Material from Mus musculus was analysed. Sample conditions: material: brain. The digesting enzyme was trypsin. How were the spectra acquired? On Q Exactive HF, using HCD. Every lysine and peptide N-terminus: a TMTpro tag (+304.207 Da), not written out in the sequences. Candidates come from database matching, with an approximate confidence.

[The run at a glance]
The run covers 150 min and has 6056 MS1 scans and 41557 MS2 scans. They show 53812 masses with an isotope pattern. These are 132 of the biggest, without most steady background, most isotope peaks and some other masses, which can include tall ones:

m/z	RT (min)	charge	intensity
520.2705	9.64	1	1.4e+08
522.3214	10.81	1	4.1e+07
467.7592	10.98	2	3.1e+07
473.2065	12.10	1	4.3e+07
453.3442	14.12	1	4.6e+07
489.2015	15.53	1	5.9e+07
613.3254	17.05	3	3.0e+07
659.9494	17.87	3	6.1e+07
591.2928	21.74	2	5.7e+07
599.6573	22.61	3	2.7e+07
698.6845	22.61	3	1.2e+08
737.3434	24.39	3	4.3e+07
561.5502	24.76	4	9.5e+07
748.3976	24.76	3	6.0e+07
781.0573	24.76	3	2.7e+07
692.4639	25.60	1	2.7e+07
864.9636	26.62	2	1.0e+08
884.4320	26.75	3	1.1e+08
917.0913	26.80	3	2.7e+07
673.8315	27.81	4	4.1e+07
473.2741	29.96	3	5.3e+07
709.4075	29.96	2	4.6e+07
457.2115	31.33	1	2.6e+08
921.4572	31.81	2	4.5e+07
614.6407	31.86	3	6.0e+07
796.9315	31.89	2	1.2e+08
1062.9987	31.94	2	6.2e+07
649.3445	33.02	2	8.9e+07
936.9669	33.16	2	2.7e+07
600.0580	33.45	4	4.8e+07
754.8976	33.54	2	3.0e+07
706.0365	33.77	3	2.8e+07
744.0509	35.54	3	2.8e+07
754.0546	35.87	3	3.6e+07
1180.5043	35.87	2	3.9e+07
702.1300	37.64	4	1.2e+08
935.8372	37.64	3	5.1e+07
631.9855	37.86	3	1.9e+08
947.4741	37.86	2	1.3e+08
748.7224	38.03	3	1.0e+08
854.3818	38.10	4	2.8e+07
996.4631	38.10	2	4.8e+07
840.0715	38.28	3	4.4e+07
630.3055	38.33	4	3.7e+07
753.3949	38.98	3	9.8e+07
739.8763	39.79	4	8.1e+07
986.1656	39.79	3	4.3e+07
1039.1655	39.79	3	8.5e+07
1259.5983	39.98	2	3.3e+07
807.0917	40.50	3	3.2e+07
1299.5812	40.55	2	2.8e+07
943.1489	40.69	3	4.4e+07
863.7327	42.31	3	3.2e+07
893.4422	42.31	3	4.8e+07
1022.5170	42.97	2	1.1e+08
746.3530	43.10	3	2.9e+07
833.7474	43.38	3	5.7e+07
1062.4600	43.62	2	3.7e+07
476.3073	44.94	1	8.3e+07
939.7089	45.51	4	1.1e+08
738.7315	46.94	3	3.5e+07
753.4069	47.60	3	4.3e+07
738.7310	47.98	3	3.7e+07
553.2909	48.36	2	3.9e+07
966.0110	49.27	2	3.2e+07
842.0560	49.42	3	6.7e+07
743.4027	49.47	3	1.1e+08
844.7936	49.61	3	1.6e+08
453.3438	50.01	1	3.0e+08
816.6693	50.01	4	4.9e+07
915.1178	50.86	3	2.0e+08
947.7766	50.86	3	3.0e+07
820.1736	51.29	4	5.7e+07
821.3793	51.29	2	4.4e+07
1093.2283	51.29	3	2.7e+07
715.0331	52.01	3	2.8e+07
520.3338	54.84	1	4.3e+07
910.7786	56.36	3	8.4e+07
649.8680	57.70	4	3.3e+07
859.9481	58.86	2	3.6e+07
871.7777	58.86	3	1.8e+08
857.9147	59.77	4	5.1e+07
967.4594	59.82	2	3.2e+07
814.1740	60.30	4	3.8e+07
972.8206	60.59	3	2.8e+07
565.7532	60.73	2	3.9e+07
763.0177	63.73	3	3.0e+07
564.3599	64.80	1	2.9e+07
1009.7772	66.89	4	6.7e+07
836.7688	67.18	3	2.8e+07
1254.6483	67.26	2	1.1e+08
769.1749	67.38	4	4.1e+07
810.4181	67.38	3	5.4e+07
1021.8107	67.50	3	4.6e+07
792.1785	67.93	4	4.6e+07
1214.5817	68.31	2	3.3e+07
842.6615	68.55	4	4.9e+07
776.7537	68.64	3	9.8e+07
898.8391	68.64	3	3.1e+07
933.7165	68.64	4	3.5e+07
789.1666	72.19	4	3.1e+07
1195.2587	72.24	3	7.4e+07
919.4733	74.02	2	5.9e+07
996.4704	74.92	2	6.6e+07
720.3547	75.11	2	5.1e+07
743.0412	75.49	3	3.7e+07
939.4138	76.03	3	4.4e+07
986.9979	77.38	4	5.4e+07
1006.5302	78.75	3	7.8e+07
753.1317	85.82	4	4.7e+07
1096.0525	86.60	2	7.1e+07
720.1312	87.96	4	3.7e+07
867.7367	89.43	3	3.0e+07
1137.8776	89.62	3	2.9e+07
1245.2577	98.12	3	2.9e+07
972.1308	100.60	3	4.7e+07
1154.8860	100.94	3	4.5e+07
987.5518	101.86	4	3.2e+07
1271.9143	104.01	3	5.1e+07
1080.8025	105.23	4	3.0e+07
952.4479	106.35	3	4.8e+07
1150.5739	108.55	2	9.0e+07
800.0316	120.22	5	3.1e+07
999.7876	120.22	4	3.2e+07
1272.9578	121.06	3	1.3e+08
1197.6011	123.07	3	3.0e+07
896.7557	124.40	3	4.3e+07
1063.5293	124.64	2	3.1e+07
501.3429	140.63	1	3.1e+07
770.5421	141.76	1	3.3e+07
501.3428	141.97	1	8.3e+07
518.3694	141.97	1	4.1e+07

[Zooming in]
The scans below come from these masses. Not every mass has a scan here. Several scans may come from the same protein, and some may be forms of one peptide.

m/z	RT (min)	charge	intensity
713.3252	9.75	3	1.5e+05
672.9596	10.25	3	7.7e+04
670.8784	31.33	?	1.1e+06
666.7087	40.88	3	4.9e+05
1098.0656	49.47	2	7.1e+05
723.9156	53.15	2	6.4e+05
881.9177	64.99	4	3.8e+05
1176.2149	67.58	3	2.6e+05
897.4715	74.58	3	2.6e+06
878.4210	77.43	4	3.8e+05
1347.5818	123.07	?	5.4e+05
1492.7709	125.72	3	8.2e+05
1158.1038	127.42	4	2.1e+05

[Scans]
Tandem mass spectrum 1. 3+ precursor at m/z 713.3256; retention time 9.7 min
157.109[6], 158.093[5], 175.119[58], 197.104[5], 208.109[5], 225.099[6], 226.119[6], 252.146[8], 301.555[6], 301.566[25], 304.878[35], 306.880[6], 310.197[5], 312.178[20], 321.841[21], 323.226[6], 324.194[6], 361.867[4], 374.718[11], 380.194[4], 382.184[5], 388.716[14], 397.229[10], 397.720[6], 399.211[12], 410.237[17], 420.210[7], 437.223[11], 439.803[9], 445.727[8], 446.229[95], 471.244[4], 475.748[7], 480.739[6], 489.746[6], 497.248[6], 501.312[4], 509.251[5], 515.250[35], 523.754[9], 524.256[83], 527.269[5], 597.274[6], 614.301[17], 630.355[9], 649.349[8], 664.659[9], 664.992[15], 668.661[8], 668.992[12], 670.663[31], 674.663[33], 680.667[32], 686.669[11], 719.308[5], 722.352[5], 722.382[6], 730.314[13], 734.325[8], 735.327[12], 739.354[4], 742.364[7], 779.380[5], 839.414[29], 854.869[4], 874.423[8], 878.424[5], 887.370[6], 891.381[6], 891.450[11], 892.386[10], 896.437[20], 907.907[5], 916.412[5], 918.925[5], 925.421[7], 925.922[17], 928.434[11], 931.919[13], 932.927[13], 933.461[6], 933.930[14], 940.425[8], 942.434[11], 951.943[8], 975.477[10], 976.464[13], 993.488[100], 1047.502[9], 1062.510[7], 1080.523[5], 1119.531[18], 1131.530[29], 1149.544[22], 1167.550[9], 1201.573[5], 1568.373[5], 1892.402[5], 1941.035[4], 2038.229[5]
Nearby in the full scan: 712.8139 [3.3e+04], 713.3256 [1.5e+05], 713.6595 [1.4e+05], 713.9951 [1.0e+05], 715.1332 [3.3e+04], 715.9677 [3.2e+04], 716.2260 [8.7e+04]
Leading candidate: GREEDSS(ph)PGPQSQSHR
Posterior probability: 0.90
Also possible: GREEDS(ph)SPGPQSQSHR 0.05
Source protein: U2 small nuclear ribonucleoprotein auxiliary factor 35 kDa subunit-related protein 2-like (Zrsr2-ps1, Q64707)
Explained peaks for the first candidate: y1-H2O 157.109; y1-NH3 158.093; y1 175.119; int. SH-CO 197.104; int. SH 225.099; int. PQ 226.119; y2 312.178; b3²⁺ 324.194; int. PGPQ 380.194; y3-NH3 382.184; b4²⁺ 388.716; y3 399.211; y7²⁺ 420.210; b5-H2O²⁺ 437.223; b5²⁺ 446.229; b6-H2O²⁺ 480.739; b6²⁺ 489.746; y9²⁺ 497.248; b2-NH3 501.312; b7-H3PO4²⁺ 524.256; y4 527.269; y5-NH3 597.274; y5 614.301; b3-NH3 630.355; p-H3PO4³⁺ 680.667; y6 742.364; y7 839.414; b5-NH3 874.423; y8-H2O 878.424; b5 891.450; y8 896.437; y9-H2O 975.477; y9-NH3 976.464; y9 993.488; b7-H3PO4 1047.502; y10-H3PO4 1062.510; y11-H3PO4 1149.544; b9-H3PO4 1201.573

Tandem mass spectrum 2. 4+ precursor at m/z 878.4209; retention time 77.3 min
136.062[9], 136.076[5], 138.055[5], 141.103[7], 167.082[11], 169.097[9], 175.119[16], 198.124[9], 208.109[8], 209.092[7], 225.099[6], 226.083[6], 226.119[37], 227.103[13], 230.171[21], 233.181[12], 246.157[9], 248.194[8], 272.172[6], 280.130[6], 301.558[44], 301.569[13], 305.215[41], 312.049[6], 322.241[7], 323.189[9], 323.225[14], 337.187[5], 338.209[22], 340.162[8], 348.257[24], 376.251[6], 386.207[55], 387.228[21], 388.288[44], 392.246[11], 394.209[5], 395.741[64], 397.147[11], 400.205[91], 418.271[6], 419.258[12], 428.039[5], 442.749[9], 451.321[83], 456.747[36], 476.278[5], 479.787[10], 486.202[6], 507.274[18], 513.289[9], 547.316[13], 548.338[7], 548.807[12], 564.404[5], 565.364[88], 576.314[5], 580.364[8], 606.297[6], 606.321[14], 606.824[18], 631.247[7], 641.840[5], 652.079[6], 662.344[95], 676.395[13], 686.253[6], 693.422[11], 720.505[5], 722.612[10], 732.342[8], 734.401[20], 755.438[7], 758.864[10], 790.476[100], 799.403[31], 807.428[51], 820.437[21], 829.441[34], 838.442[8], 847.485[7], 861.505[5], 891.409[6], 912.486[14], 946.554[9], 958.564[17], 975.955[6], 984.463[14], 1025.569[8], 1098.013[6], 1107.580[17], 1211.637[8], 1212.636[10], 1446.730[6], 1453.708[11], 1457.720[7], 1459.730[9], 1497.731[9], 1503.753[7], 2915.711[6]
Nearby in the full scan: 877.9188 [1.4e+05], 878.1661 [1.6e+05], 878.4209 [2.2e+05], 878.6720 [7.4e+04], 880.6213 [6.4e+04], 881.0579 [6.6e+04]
Leading candidate: NGADHLLADAYSGHDGS(ph)PEMQPAPQNK at M+2
Posterior probability: 0.65
Also possible: NGADHLLADAYS(ph)GHDGSPEMQPAPQNK at M+2 0.30
Source protein: NMDA receptor synaptonuclear signaling and neuronal migration factor (Nsmf, Q99NF2)
Explained peaks for the first candidate: immonium Y 136.076; int. PA-CO 141.103; int. PA 169.097; int. QP-CO 198.124; int. PE-H2O 209.092; int. QP 226.119; int. PE 227.103; intact tag 305.215; int. PQN 340.162; y4-NH3²⁺ 387.228; int. QPAP 394.209; y4²⁺ 395.741; int. SGHD 397.147; b5²⁺ 400.205; b1 419.258; y1 451.321; b6²⁺ 456.747; b2 476.278; y6²⁺ 479.787; int. PEMQ 486.202; b7²⁺ 513.289; b3 547.316; y2-NH3 548.338; b8²⁺ 548.807; y2 565.364; b9²⁺ 606.321; b9²⁺+i 606.824; b10²⁺ 641.840; b4 662.344; y3-NH3 676.395; y3 693.422; y4 790.476; b5 799.403; y5 861.505; b6 912.486; y6 958.564; b17-H3PO4²⁺ 984.463; b7 1025.569; b9 1211.637; b9+i 1212.636

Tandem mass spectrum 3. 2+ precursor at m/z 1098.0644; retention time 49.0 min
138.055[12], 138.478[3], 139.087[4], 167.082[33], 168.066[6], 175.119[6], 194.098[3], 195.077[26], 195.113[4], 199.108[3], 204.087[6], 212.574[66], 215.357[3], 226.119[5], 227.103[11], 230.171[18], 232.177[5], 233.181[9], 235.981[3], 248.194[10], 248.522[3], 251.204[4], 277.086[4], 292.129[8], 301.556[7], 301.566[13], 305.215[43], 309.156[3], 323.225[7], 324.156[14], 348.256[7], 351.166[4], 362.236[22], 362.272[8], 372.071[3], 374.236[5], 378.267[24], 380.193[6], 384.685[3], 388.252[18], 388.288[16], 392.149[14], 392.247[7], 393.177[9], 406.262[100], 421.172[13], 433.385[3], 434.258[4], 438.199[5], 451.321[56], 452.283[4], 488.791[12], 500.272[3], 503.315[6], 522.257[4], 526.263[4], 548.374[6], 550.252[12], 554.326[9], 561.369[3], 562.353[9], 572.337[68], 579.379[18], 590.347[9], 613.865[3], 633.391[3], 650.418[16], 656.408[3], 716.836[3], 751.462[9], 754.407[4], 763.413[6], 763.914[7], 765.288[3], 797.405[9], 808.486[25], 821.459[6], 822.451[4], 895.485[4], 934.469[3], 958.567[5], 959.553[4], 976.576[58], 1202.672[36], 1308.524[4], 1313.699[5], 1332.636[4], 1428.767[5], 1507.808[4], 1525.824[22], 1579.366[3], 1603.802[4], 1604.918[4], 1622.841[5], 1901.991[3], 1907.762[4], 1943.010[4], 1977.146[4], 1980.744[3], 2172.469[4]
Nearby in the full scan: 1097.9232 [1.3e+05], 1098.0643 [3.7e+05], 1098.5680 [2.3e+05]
Leading candidate: TPS(ph)PPEPEPAGTAQK
Posterior probability: 0.99
Source protein: Breast carcinoma-amplified sequence 1 homolog (Bcas1, Q80YN3)
Explained peaks: int. PP 195.113; int. PE-CO 199.108; int. PAG 226.119; int. PE 227.103; intact tag 305.215; int. PPE 324.156; a1 378.267; b1 406.262; y1 451.321; y7²⁺ 488.791; b2 503.315; int. PAGTAQ 526.263; int. PPEPE 550.252; y2-H2O 561.369; y2-NH3 562.353; b3-H3PO4 572.337; y2 579.379; y3-NH3 633.391; y3 650.418; y4 751.462; y12-H2O²⁺ 754.407; y12²⁺ 763.413; y12²⁺+i 763.914; y5 808.486; b6-H3PO4 895.485; y7-H2O 958.567; y7-NH3 959.553; y7 976.576; y9 1202.672; y10-H2O 1313.699; y11 1428.767; y12-H2O 1507.808; y12 1525.824

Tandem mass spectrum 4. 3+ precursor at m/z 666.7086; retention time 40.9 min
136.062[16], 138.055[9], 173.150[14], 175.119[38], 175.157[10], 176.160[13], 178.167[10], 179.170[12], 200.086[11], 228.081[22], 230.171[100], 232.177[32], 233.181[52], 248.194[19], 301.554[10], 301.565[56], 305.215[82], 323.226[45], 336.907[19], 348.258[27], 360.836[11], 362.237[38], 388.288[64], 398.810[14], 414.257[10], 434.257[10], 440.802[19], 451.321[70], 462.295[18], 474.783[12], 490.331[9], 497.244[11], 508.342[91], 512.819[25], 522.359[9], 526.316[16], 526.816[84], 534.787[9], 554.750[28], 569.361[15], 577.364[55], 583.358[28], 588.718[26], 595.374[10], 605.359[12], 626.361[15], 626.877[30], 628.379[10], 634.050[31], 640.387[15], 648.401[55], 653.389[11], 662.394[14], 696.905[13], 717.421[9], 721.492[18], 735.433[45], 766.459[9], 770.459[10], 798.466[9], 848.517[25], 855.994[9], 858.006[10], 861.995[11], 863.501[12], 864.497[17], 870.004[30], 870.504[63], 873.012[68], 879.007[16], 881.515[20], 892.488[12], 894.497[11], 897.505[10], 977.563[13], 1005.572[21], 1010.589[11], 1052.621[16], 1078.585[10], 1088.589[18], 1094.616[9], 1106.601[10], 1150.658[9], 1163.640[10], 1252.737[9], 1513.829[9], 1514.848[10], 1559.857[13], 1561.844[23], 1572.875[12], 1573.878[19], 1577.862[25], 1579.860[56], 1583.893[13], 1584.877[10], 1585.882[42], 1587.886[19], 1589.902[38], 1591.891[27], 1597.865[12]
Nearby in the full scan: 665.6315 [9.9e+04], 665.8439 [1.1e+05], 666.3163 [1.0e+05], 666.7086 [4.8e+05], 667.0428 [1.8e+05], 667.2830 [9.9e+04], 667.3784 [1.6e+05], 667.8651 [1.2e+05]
Leading candidate: GKEELSAS(ph)GK
Posterior probability: 0.99
Source protein: Apoptosis-inducing factor 3 (Aifm3, Q3TY86)
Explained peaks: intact tag 305.215; b1 362.237; y1 451.321; b3²⁺ 462.295; y2-H2O 490.331; y2 508.342; b4²⁺ 526.816; y3-H3PO4 577.364; b5²⁺ 583.358; b6²⁺ 626.877; p-H3PO4³⁺ 634.050; y4-H3PO4 648.401; b7-H2O²⁺ 653.389; b7²⁺ 662.394; b8-H3PO4²⁺ 696.905; y5-H3PO4 735.433; y6-H3PO4 848.517; y7-H3PO4 977.563; b4 1052.621; y8-H3PO4 1106.601; b6 1252.737

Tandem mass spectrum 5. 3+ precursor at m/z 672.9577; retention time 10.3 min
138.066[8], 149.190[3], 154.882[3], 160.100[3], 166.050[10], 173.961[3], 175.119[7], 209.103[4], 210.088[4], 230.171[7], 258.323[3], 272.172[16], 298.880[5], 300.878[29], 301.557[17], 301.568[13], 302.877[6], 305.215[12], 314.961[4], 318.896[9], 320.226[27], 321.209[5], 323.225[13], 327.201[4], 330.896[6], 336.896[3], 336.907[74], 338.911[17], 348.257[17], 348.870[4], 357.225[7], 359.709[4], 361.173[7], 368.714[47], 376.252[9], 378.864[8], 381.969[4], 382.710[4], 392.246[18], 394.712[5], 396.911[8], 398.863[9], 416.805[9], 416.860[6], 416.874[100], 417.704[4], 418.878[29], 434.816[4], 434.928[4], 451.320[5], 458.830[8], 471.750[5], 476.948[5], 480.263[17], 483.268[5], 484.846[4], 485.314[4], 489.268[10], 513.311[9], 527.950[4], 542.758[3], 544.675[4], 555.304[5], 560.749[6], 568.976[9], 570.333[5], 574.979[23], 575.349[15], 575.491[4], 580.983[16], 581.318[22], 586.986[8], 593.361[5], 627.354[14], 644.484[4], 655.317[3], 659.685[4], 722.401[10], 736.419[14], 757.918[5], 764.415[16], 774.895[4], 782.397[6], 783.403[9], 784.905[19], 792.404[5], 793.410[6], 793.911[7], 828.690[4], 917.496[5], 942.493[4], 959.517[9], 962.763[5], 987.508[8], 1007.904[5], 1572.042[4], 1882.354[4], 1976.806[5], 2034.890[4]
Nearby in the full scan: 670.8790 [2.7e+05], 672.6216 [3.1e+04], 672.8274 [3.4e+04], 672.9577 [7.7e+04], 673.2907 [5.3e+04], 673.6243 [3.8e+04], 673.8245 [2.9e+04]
Leading candidate: AHGGHPGS(ph)PRGS(ph)LS(ph)R
Posterior probability: 0.85
Also possible: other 0.15
Source protein: Proline-rich transmembrane protein 2 (Prrt2, E9PUL5)
Explained peaks: y1 175.119; intact tag 305.215; a1 348.257; y3-H3PO4 357.225; b1 376.252; b5²⁺ 382.710; y7-H3PO4²⁺ 417.704; a2 485.314; b2 513.311; b3 570.333; b4 627.354; a5 736.419; b5 764.415; b8-H3PO4 987.508

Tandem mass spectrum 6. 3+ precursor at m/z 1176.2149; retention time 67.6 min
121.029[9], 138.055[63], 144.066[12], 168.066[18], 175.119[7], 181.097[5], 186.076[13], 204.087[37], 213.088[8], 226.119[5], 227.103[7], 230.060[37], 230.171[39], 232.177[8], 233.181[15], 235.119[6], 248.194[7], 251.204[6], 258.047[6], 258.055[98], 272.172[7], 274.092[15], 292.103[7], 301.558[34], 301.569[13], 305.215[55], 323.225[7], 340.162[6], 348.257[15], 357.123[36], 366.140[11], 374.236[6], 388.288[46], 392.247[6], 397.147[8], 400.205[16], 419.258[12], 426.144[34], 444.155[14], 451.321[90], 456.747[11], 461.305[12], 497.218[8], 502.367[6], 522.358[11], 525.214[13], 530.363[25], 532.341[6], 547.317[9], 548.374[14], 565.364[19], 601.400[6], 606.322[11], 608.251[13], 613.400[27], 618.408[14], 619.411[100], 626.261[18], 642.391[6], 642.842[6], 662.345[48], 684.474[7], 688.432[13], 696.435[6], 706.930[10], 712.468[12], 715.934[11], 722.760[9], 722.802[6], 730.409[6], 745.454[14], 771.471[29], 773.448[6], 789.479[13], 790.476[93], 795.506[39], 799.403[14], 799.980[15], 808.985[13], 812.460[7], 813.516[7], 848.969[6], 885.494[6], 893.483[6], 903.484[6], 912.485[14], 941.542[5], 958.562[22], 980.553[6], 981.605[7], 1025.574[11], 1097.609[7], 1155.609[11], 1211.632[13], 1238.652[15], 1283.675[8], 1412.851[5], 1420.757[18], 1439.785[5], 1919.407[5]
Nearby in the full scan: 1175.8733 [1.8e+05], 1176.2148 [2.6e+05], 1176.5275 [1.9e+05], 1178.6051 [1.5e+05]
Leading candidate: NGADHLLADAY(ph)SGHDGSPEM(ox)Q(deam)PAPQNK at M+1
Posterior probability: 0.40
Also possible: NGADHLLADAY(ph)SGHDGSPEM(ox)QPAPQNK at M+2 0.30; NGADHLLADAYSGHDGS(ph)PEM(ox)QPAPQNK at M+2 0.10; NGADHLLADAYS(ph)GHDGSPEM(ox)QPAPQNK at M+2 0.05
Source protein: NMDA receptor synaptonuclear signaling and neuronal migration factor (Nsmf, Q99NF2)
Explained peaks for the first candidate: intact tag 305.215; int. PQN 340.162; int. SGHD 397.147; b5²⁺ 400.205; b1 419.258; y1 451.321; b6²⁺ 456.747; b3 547.317; y2 565.364; b9²⁺ 606.322; b4 662.345; y4-NH3 773.448; y4 790.476; b5 799.403; b6 912.485; y6-NH3 941.542; y6 958.562; b7 1025.574; b9 1211.632

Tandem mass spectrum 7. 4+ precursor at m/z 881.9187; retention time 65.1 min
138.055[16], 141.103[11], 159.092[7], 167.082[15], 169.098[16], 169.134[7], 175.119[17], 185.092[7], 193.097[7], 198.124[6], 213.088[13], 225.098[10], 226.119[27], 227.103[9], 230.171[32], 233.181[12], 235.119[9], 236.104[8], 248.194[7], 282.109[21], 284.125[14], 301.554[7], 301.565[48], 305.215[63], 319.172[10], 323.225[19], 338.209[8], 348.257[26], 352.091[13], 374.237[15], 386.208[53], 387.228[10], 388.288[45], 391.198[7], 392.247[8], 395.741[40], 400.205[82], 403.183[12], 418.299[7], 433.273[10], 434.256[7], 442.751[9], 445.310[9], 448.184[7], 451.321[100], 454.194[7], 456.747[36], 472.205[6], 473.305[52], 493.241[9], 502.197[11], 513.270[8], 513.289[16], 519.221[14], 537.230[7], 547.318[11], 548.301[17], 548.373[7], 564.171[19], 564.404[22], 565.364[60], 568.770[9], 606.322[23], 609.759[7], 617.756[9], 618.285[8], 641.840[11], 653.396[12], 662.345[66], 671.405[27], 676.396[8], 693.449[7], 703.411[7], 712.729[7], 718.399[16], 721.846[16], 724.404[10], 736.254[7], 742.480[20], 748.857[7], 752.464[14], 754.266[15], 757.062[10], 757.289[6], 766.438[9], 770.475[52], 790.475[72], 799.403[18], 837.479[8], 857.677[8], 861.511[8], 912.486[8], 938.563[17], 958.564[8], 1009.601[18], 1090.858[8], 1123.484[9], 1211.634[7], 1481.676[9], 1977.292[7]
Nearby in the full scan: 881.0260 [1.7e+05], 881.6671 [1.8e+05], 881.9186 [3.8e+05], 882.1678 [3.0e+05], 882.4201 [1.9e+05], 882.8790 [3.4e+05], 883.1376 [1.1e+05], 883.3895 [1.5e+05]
Leading candidate: NGADHLLADAY(ph)SGHDGSPEM(ox)QPAPQNK
Posterior probability: 0.45
Also possible: NGADHLLADAYSGHDGS(ph)PEM(ox)QPAPQNK 0.30; NGADHLLADAYS(ph)GHDGSPEM(ox)QPAPQNK 0.10
Source protein: NMDA receptor synaptonuclear signaling and neuronal migration factor (Nsmf, Q99NF2)
Explained peaks for the first candidate: intact tag 305.215; y4-NH3²⁺ 387.228; b5-H2O²⁺ 391.198; y4²⁺ 395.741; b5²⁺ 400.205; y1 451.321; b6²⁺ 456.747; int. PEM(ox)Q 502.197; b7²⁺ 513.289; b3 547.318; y2 565.364; b9²⁺ 606.322; b10²⁺ 641.840; b4 662.345; y3-NH3 676.396; y4 790.475; b5 799.403; y5 861.511; b6 912.486; y6 958.564; b9 1211.634

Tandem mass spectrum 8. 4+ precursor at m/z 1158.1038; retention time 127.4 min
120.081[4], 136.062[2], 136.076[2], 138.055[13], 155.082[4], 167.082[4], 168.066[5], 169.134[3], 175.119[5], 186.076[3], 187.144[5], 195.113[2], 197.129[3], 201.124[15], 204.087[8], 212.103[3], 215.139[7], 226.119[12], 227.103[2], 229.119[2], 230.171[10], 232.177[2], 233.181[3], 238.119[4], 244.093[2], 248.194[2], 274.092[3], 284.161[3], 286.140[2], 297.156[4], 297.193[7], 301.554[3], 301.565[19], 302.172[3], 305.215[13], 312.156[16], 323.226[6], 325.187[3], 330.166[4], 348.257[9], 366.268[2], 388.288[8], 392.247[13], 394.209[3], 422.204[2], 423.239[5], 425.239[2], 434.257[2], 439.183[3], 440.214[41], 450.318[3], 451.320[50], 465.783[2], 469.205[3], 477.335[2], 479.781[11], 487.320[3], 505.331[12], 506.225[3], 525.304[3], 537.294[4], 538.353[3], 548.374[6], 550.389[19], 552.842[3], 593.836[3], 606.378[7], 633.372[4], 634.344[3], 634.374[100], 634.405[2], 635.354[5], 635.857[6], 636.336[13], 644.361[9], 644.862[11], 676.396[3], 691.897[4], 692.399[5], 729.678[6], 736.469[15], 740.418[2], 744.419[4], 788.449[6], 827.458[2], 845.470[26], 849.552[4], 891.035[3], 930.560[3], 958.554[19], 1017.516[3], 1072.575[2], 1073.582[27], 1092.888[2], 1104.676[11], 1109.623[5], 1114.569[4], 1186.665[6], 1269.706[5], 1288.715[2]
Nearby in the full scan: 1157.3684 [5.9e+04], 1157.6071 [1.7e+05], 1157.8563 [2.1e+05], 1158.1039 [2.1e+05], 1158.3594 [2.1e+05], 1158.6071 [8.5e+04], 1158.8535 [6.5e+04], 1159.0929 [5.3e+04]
Leading candidate: SIEPGGIDITLSSSLPQAGDS(ph)PPEDNKEPGTLWVK at M+2
Posterior probability: 0.50
Also possible: SIEPGGIDITLSSS(ph)LPQAGDSPPEDNKEPGTLWVK at M+2 0.10; SIEPGGIDITLSS(ph)SLPQAGDSPPEDNKEPGTLWVK at M+2 0.10; SIEPGGIDIT(ph)LSSSLPQAGDSPPEDNKEPGTLWVK at M+2 0.10; other 0.20
Source protein: Nuclear receptor coactivator 7 (Ncoa7, Q6DFV7), if the peptide is right
Explained peaks for the first candidate: int. PG 155.082; int. IT-CO 187.144; int. PP 195.113; int. IT-H2O 197.129; int. LS 201.124; int. PGG 212.103; int. IT 215.139; int. PQ 226.119; int. EP 227.103; int. ID 229.119; int. AGD 244.093; int. TLS-H2O 284.161; int. GID 286.140; int. PQA 297.156; int. TLS 302.172; intact tag 305.215; int. DIT-H2O 312.156; int. PGGI 325.187; int. DIT 330.166; b1 392.247; int. PPED 439.183; int. PGGID 440.214; y1 451.320; int. PQAGD 469.205; a2 477.335; b2-H2O 487.320; b2 505.331; y2 550.389; y7²⁺ 552.842; a3 606.378; b3 634.374; int. NKE 676.396; y3 736.469; b5 788.449; b6-H2O 827.458; b6 845.470; y4 849.552; a7 930.560; b7 958.554; int. PEDNKE 1017.516; b8 1073.582; y7 1104.676; y14²⁺ 1109.623; b9 1186.665; b10-H2O 1269.706

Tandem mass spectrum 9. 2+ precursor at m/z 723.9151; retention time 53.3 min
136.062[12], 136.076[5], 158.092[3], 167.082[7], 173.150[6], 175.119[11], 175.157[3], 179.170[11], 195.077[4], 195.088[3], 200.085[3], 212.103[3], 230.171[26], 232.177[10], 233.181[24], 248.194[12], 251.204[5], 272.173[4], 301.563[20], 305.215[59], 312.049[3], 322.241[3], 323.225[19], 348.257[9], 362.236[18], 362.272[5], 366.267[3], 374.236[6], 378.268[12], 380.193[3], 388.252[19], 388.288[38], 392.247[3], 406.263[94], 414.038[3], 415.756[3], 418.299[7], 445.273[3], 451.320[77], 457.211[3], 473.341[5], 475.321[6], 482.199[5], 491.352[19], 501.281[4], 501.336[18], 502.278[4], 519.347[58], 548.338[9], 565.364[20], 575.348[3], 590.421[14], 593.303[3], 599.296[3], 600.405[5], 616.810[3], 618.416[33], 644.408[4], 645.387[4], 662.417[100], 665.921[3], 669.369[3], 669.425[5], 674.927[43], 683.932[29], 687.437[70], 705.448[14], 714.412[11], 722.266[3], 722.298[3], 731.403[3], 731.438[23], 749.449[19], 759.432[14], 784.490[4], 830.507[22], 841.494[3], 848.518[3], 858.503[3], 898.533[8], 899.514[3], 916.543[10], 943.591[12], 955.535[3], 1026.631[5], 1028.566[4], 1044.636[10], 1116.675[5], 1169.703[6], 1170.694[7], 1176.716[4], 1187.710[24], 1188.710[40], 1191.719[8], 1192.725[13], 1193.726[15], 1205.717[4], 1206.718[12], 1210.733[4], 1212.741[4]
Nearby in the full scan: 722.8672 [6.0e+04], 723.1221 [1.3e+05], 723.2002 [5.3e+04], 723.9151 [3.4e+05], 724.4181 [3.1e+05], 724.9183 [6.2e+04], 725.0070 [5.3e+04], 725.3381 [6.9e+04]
Leading candidate: TLVS(ph)PNK
Posterior probability: 0.99
Source protein: Breast carcinoma-amplified sequence 1 homolog (Bcas1, Q80YN3)
Explained peaks: int. PN 212.103; intact tag 305.215; a1 378.268; b1 406.263; y5-H3PO4²⁺ 415.756; y1 451.320; a2 491.352; b2-H2O 501.336; b2 519.347; y2-NH3 548.338; y2 565.364; a3 590.421; b3-H2O 600.405; b3 618.416; y3-H2O 644.408; y3-NH3 645.387; y3 662.417; p-H3PO4²⁺ 674.927; b4-H3PO4 687.437; y4-H3PO4 731.438; b5-H3PO4 784.490; y5-H3PO4 830.507; b6-H3PO4 898.533; y6-H3PO4 943.591

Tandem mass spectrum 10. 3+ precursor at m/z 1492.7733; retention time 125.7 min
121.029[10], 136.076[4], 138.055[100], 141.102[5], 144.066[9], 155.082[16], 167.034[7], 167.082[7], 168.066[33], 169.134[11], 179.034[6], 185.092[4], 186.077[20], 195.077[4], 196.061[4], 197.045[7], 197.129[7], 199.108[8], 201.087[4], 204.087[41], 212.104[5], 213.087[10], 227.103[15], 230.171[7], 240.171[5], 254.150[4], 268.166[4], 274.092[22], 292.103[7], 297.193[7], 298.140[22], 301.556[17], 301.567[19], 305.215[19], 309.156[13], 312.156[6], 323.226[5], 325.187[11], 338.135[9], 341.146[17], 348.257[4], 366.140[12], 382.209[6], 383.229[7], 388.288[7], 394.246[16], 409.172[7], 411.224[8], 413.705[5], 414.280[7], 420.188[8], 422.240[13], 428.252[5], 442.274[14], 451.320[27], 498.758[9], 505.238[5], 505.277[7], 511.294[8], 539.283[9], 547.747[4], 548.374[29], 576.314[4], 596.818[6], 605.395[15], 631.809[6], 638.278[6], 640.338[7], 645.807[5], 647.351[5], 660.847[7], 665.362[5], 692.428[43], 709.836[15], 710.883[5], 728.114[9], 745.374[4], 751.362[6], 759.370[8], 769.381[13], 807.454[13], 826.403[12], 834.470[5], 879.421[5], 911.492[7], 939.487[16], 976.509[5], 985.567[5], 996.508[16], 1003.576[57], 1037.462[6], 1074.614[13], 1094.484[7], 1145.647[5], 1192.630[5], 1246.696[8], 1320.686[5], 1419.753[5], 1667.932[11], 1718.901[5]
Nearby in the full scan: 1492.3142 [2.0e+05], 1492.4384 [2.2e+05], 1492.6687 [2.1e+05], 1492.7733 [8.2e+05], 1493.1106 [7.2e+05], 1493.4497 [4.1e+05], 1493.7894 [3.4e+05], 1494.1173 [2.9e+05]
Leading candidate: HS(ph)EEGLGPVQVVAEIPDQPEALQPGPGITAAPVDSGPK at M+1
Posterior probability: 0.90
Source protein: Proline-rich transmembrane protein 2 (Prrt2, E9PUL5)
Explained peaks: int. GPG 212.104; int. GPV 254.150; int. LGP 268.166; int. PEA 298.140; intact tag 305.215; int. PGPG 309.156; int. PVD 312.156; int. PVQ 325.187; int. PDQ 341.146; int. GPVQ 382.209; int. AEIP 411.224; b5-H3PO4²⁺ 413.705; a1 414.280; int. PGPGI 422.240; b1 442.274; y1 451.320; b7-H3PO4²⁺ 498.758; b2-H3PO4 511.294; int. PEALQ 539.283; b7²⁺ 547.747; y2 548.374; b9-H3PO4²⁺ 596.818; y3 605.395; int. PDQPEA 638.278; b3-H3PO4 640.338; b9²⁺ 645.807; b10-H3PO4²⁺ 660.847; y4 692.428; b10²⁺ 709.836; b11²⁺ 759.370; b4-H3PO4 769.381; y5 807.454; b5-H3PO4 826.403; y15²⁺ 834.470; b6-H3PO4 939.487; y7-H2O 985.567; b7-H3PO4 996.508; y7 1003.576; b6 1037.462; y8 1074.614; b7 1094.484; y9 1145.647; b9-H3PO4 1192.630; y10 1246.696; b10-H3PO4 1320.686; b11-H3PO4 1419.753; y15 1667.932; b14-H3PO4 1718.901

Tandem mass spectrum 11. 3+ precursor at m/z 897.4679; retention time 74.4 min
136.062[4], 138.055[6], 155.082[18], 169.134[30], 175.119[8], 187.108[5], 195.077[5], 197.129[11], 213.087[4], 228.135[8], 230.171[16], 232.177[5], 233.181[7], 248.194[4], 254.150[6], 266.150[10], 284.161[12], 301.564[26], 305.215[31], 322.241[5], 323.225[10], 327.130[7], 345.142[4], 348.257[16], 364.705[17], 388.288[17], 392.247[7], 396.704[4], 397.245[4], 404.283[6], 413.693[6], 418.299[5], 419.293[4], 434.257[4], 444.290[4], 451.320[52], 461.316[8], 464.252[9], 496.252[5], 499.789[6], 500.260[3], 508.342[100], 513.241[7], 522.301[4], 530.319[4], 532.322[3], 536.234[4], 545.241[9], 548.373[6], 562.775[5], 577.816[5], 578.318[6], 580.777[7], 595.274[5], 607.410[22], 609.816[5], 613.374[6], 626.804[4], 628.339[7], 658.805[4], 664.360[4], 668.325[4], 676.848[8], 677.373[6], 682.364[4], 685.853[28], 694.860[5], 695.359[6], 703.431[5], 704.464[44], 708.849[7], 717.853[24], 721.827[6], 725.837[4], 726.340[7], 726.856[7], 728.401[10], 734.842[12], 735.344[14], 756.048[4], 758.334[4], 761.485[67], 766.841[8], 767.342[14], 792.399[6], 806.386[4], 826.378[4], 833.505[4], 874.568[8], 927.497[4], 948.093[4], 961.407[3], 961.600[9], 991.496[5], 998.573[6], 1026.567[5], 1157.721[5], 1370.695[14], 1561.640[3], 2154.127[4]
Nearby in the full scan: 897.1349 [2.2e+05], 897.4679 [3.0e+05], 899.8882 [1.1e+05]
Leading candidate: RM(ox)S(ph)DAQVQTDPVSIGPVGK at M+1
Posterior probability: 0.99
Source protein: Breast carcinoma-amplified sequence 1 homolog (Bcas1, Q80YN3)
Explained peaks: int. GPV 254.150; int. PVS-H2O 266.150; int. PVS 284.161; intact tag 305.215; int. QTD-H2O 327.130; int. QTD 345.142; b4-H3PO4²⁺ 396.704; int. PVSI 397.245; y1 451.320; b1 461.316; b6-H3PO4²⁺ 496.252; y2 508.342; b6-H2O²⁺ 536.234; b6²⁺ 545.241; y3 607.410; b8-H3PO4²⁺ 609.816; b8²⁺ 658.805; b3-H3PO4 677.373; y4 704.464; b10-H3PO4²⁺ 717.853; y5 761.485; b10²⁺ 766.841; b10²⁺+i 767.342; b4-H3PO4 792.399; b4-CH4SO 826.378; y6 874.568; b5 961.407; y7 961.600; b6-H3PO4 991.496; y9 1157.721

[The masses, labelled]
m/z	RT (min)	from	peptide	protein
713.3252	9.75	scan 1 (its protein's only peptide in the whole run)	GREEDSS(ph)PGPQSQSHR (site uncertain)	Zrsr2-ps1 (rests on one peptide)
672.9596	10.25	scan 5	AHGGHPGS(ph)PRGS(ph)LS(ph)R	Prrt2
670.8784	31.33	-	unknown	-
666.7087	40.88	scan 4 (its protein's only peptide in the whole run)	GKEELSAS(ph)GK	Aifm3 (rests on one peptide)
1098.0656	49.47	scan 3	TPS(ph)PPEPEPAGTAQK	Bcas1
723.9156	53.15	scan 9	TLVS(ph)PNK	Bcas1
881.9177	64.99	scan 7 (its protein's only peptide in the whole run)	NGADHLLADAY(ph)SGHDGSPEM(ox)QPAPQNK (site uncertain)	Nsmf (rests on one peptide)
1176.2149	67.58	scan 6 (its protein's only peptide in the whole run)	NGADHLLADAY(ph)SGHDGSPEM(ox)Q(deam)PAPQNK at M+1 (modification uncertain)	Nsmf (rests on one peptide)
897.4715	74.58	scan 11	RM(ox)S(ph)DAQVQTDPVSIGPVGK at M+1	Bcas1
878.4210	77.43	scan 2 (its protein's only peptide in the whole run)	NGADHLLADAYSGHDGS(ph)PEMQPAPQNK at M+2 (site uncertain)	Nsmf (rests on one peptide)
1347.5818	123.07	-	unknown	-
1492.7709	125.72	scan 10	HS(ph)EEGLGPVQVVAEIPDQPEALQPGPGITAAPVDSGPK at M+1	Prrt2
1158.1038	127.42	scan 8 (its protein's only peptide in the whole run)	SIEPGGIDITLSSSLPQAGDS(ph)PPEDNKEPGTLWVK at M+2 (only a guess)	Ncoa7, if the peptide is right (rests on one peptide)

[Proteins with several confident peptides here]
- Scans 3, 9 and 11: 3 peptides of Breast carcinoma-amplified sequence 1 homolog (Bcas1, Q80YN3). These scans cover residues 293-299, 523-537 and 613-631 of its 633 residues.
- Scans 5 and 10: 2 peptides of Proline-rich transmembrane protein 2 (Prrt2, E9PUL5). These scans cover residues 27-64 and 237-251 of its 346 residues.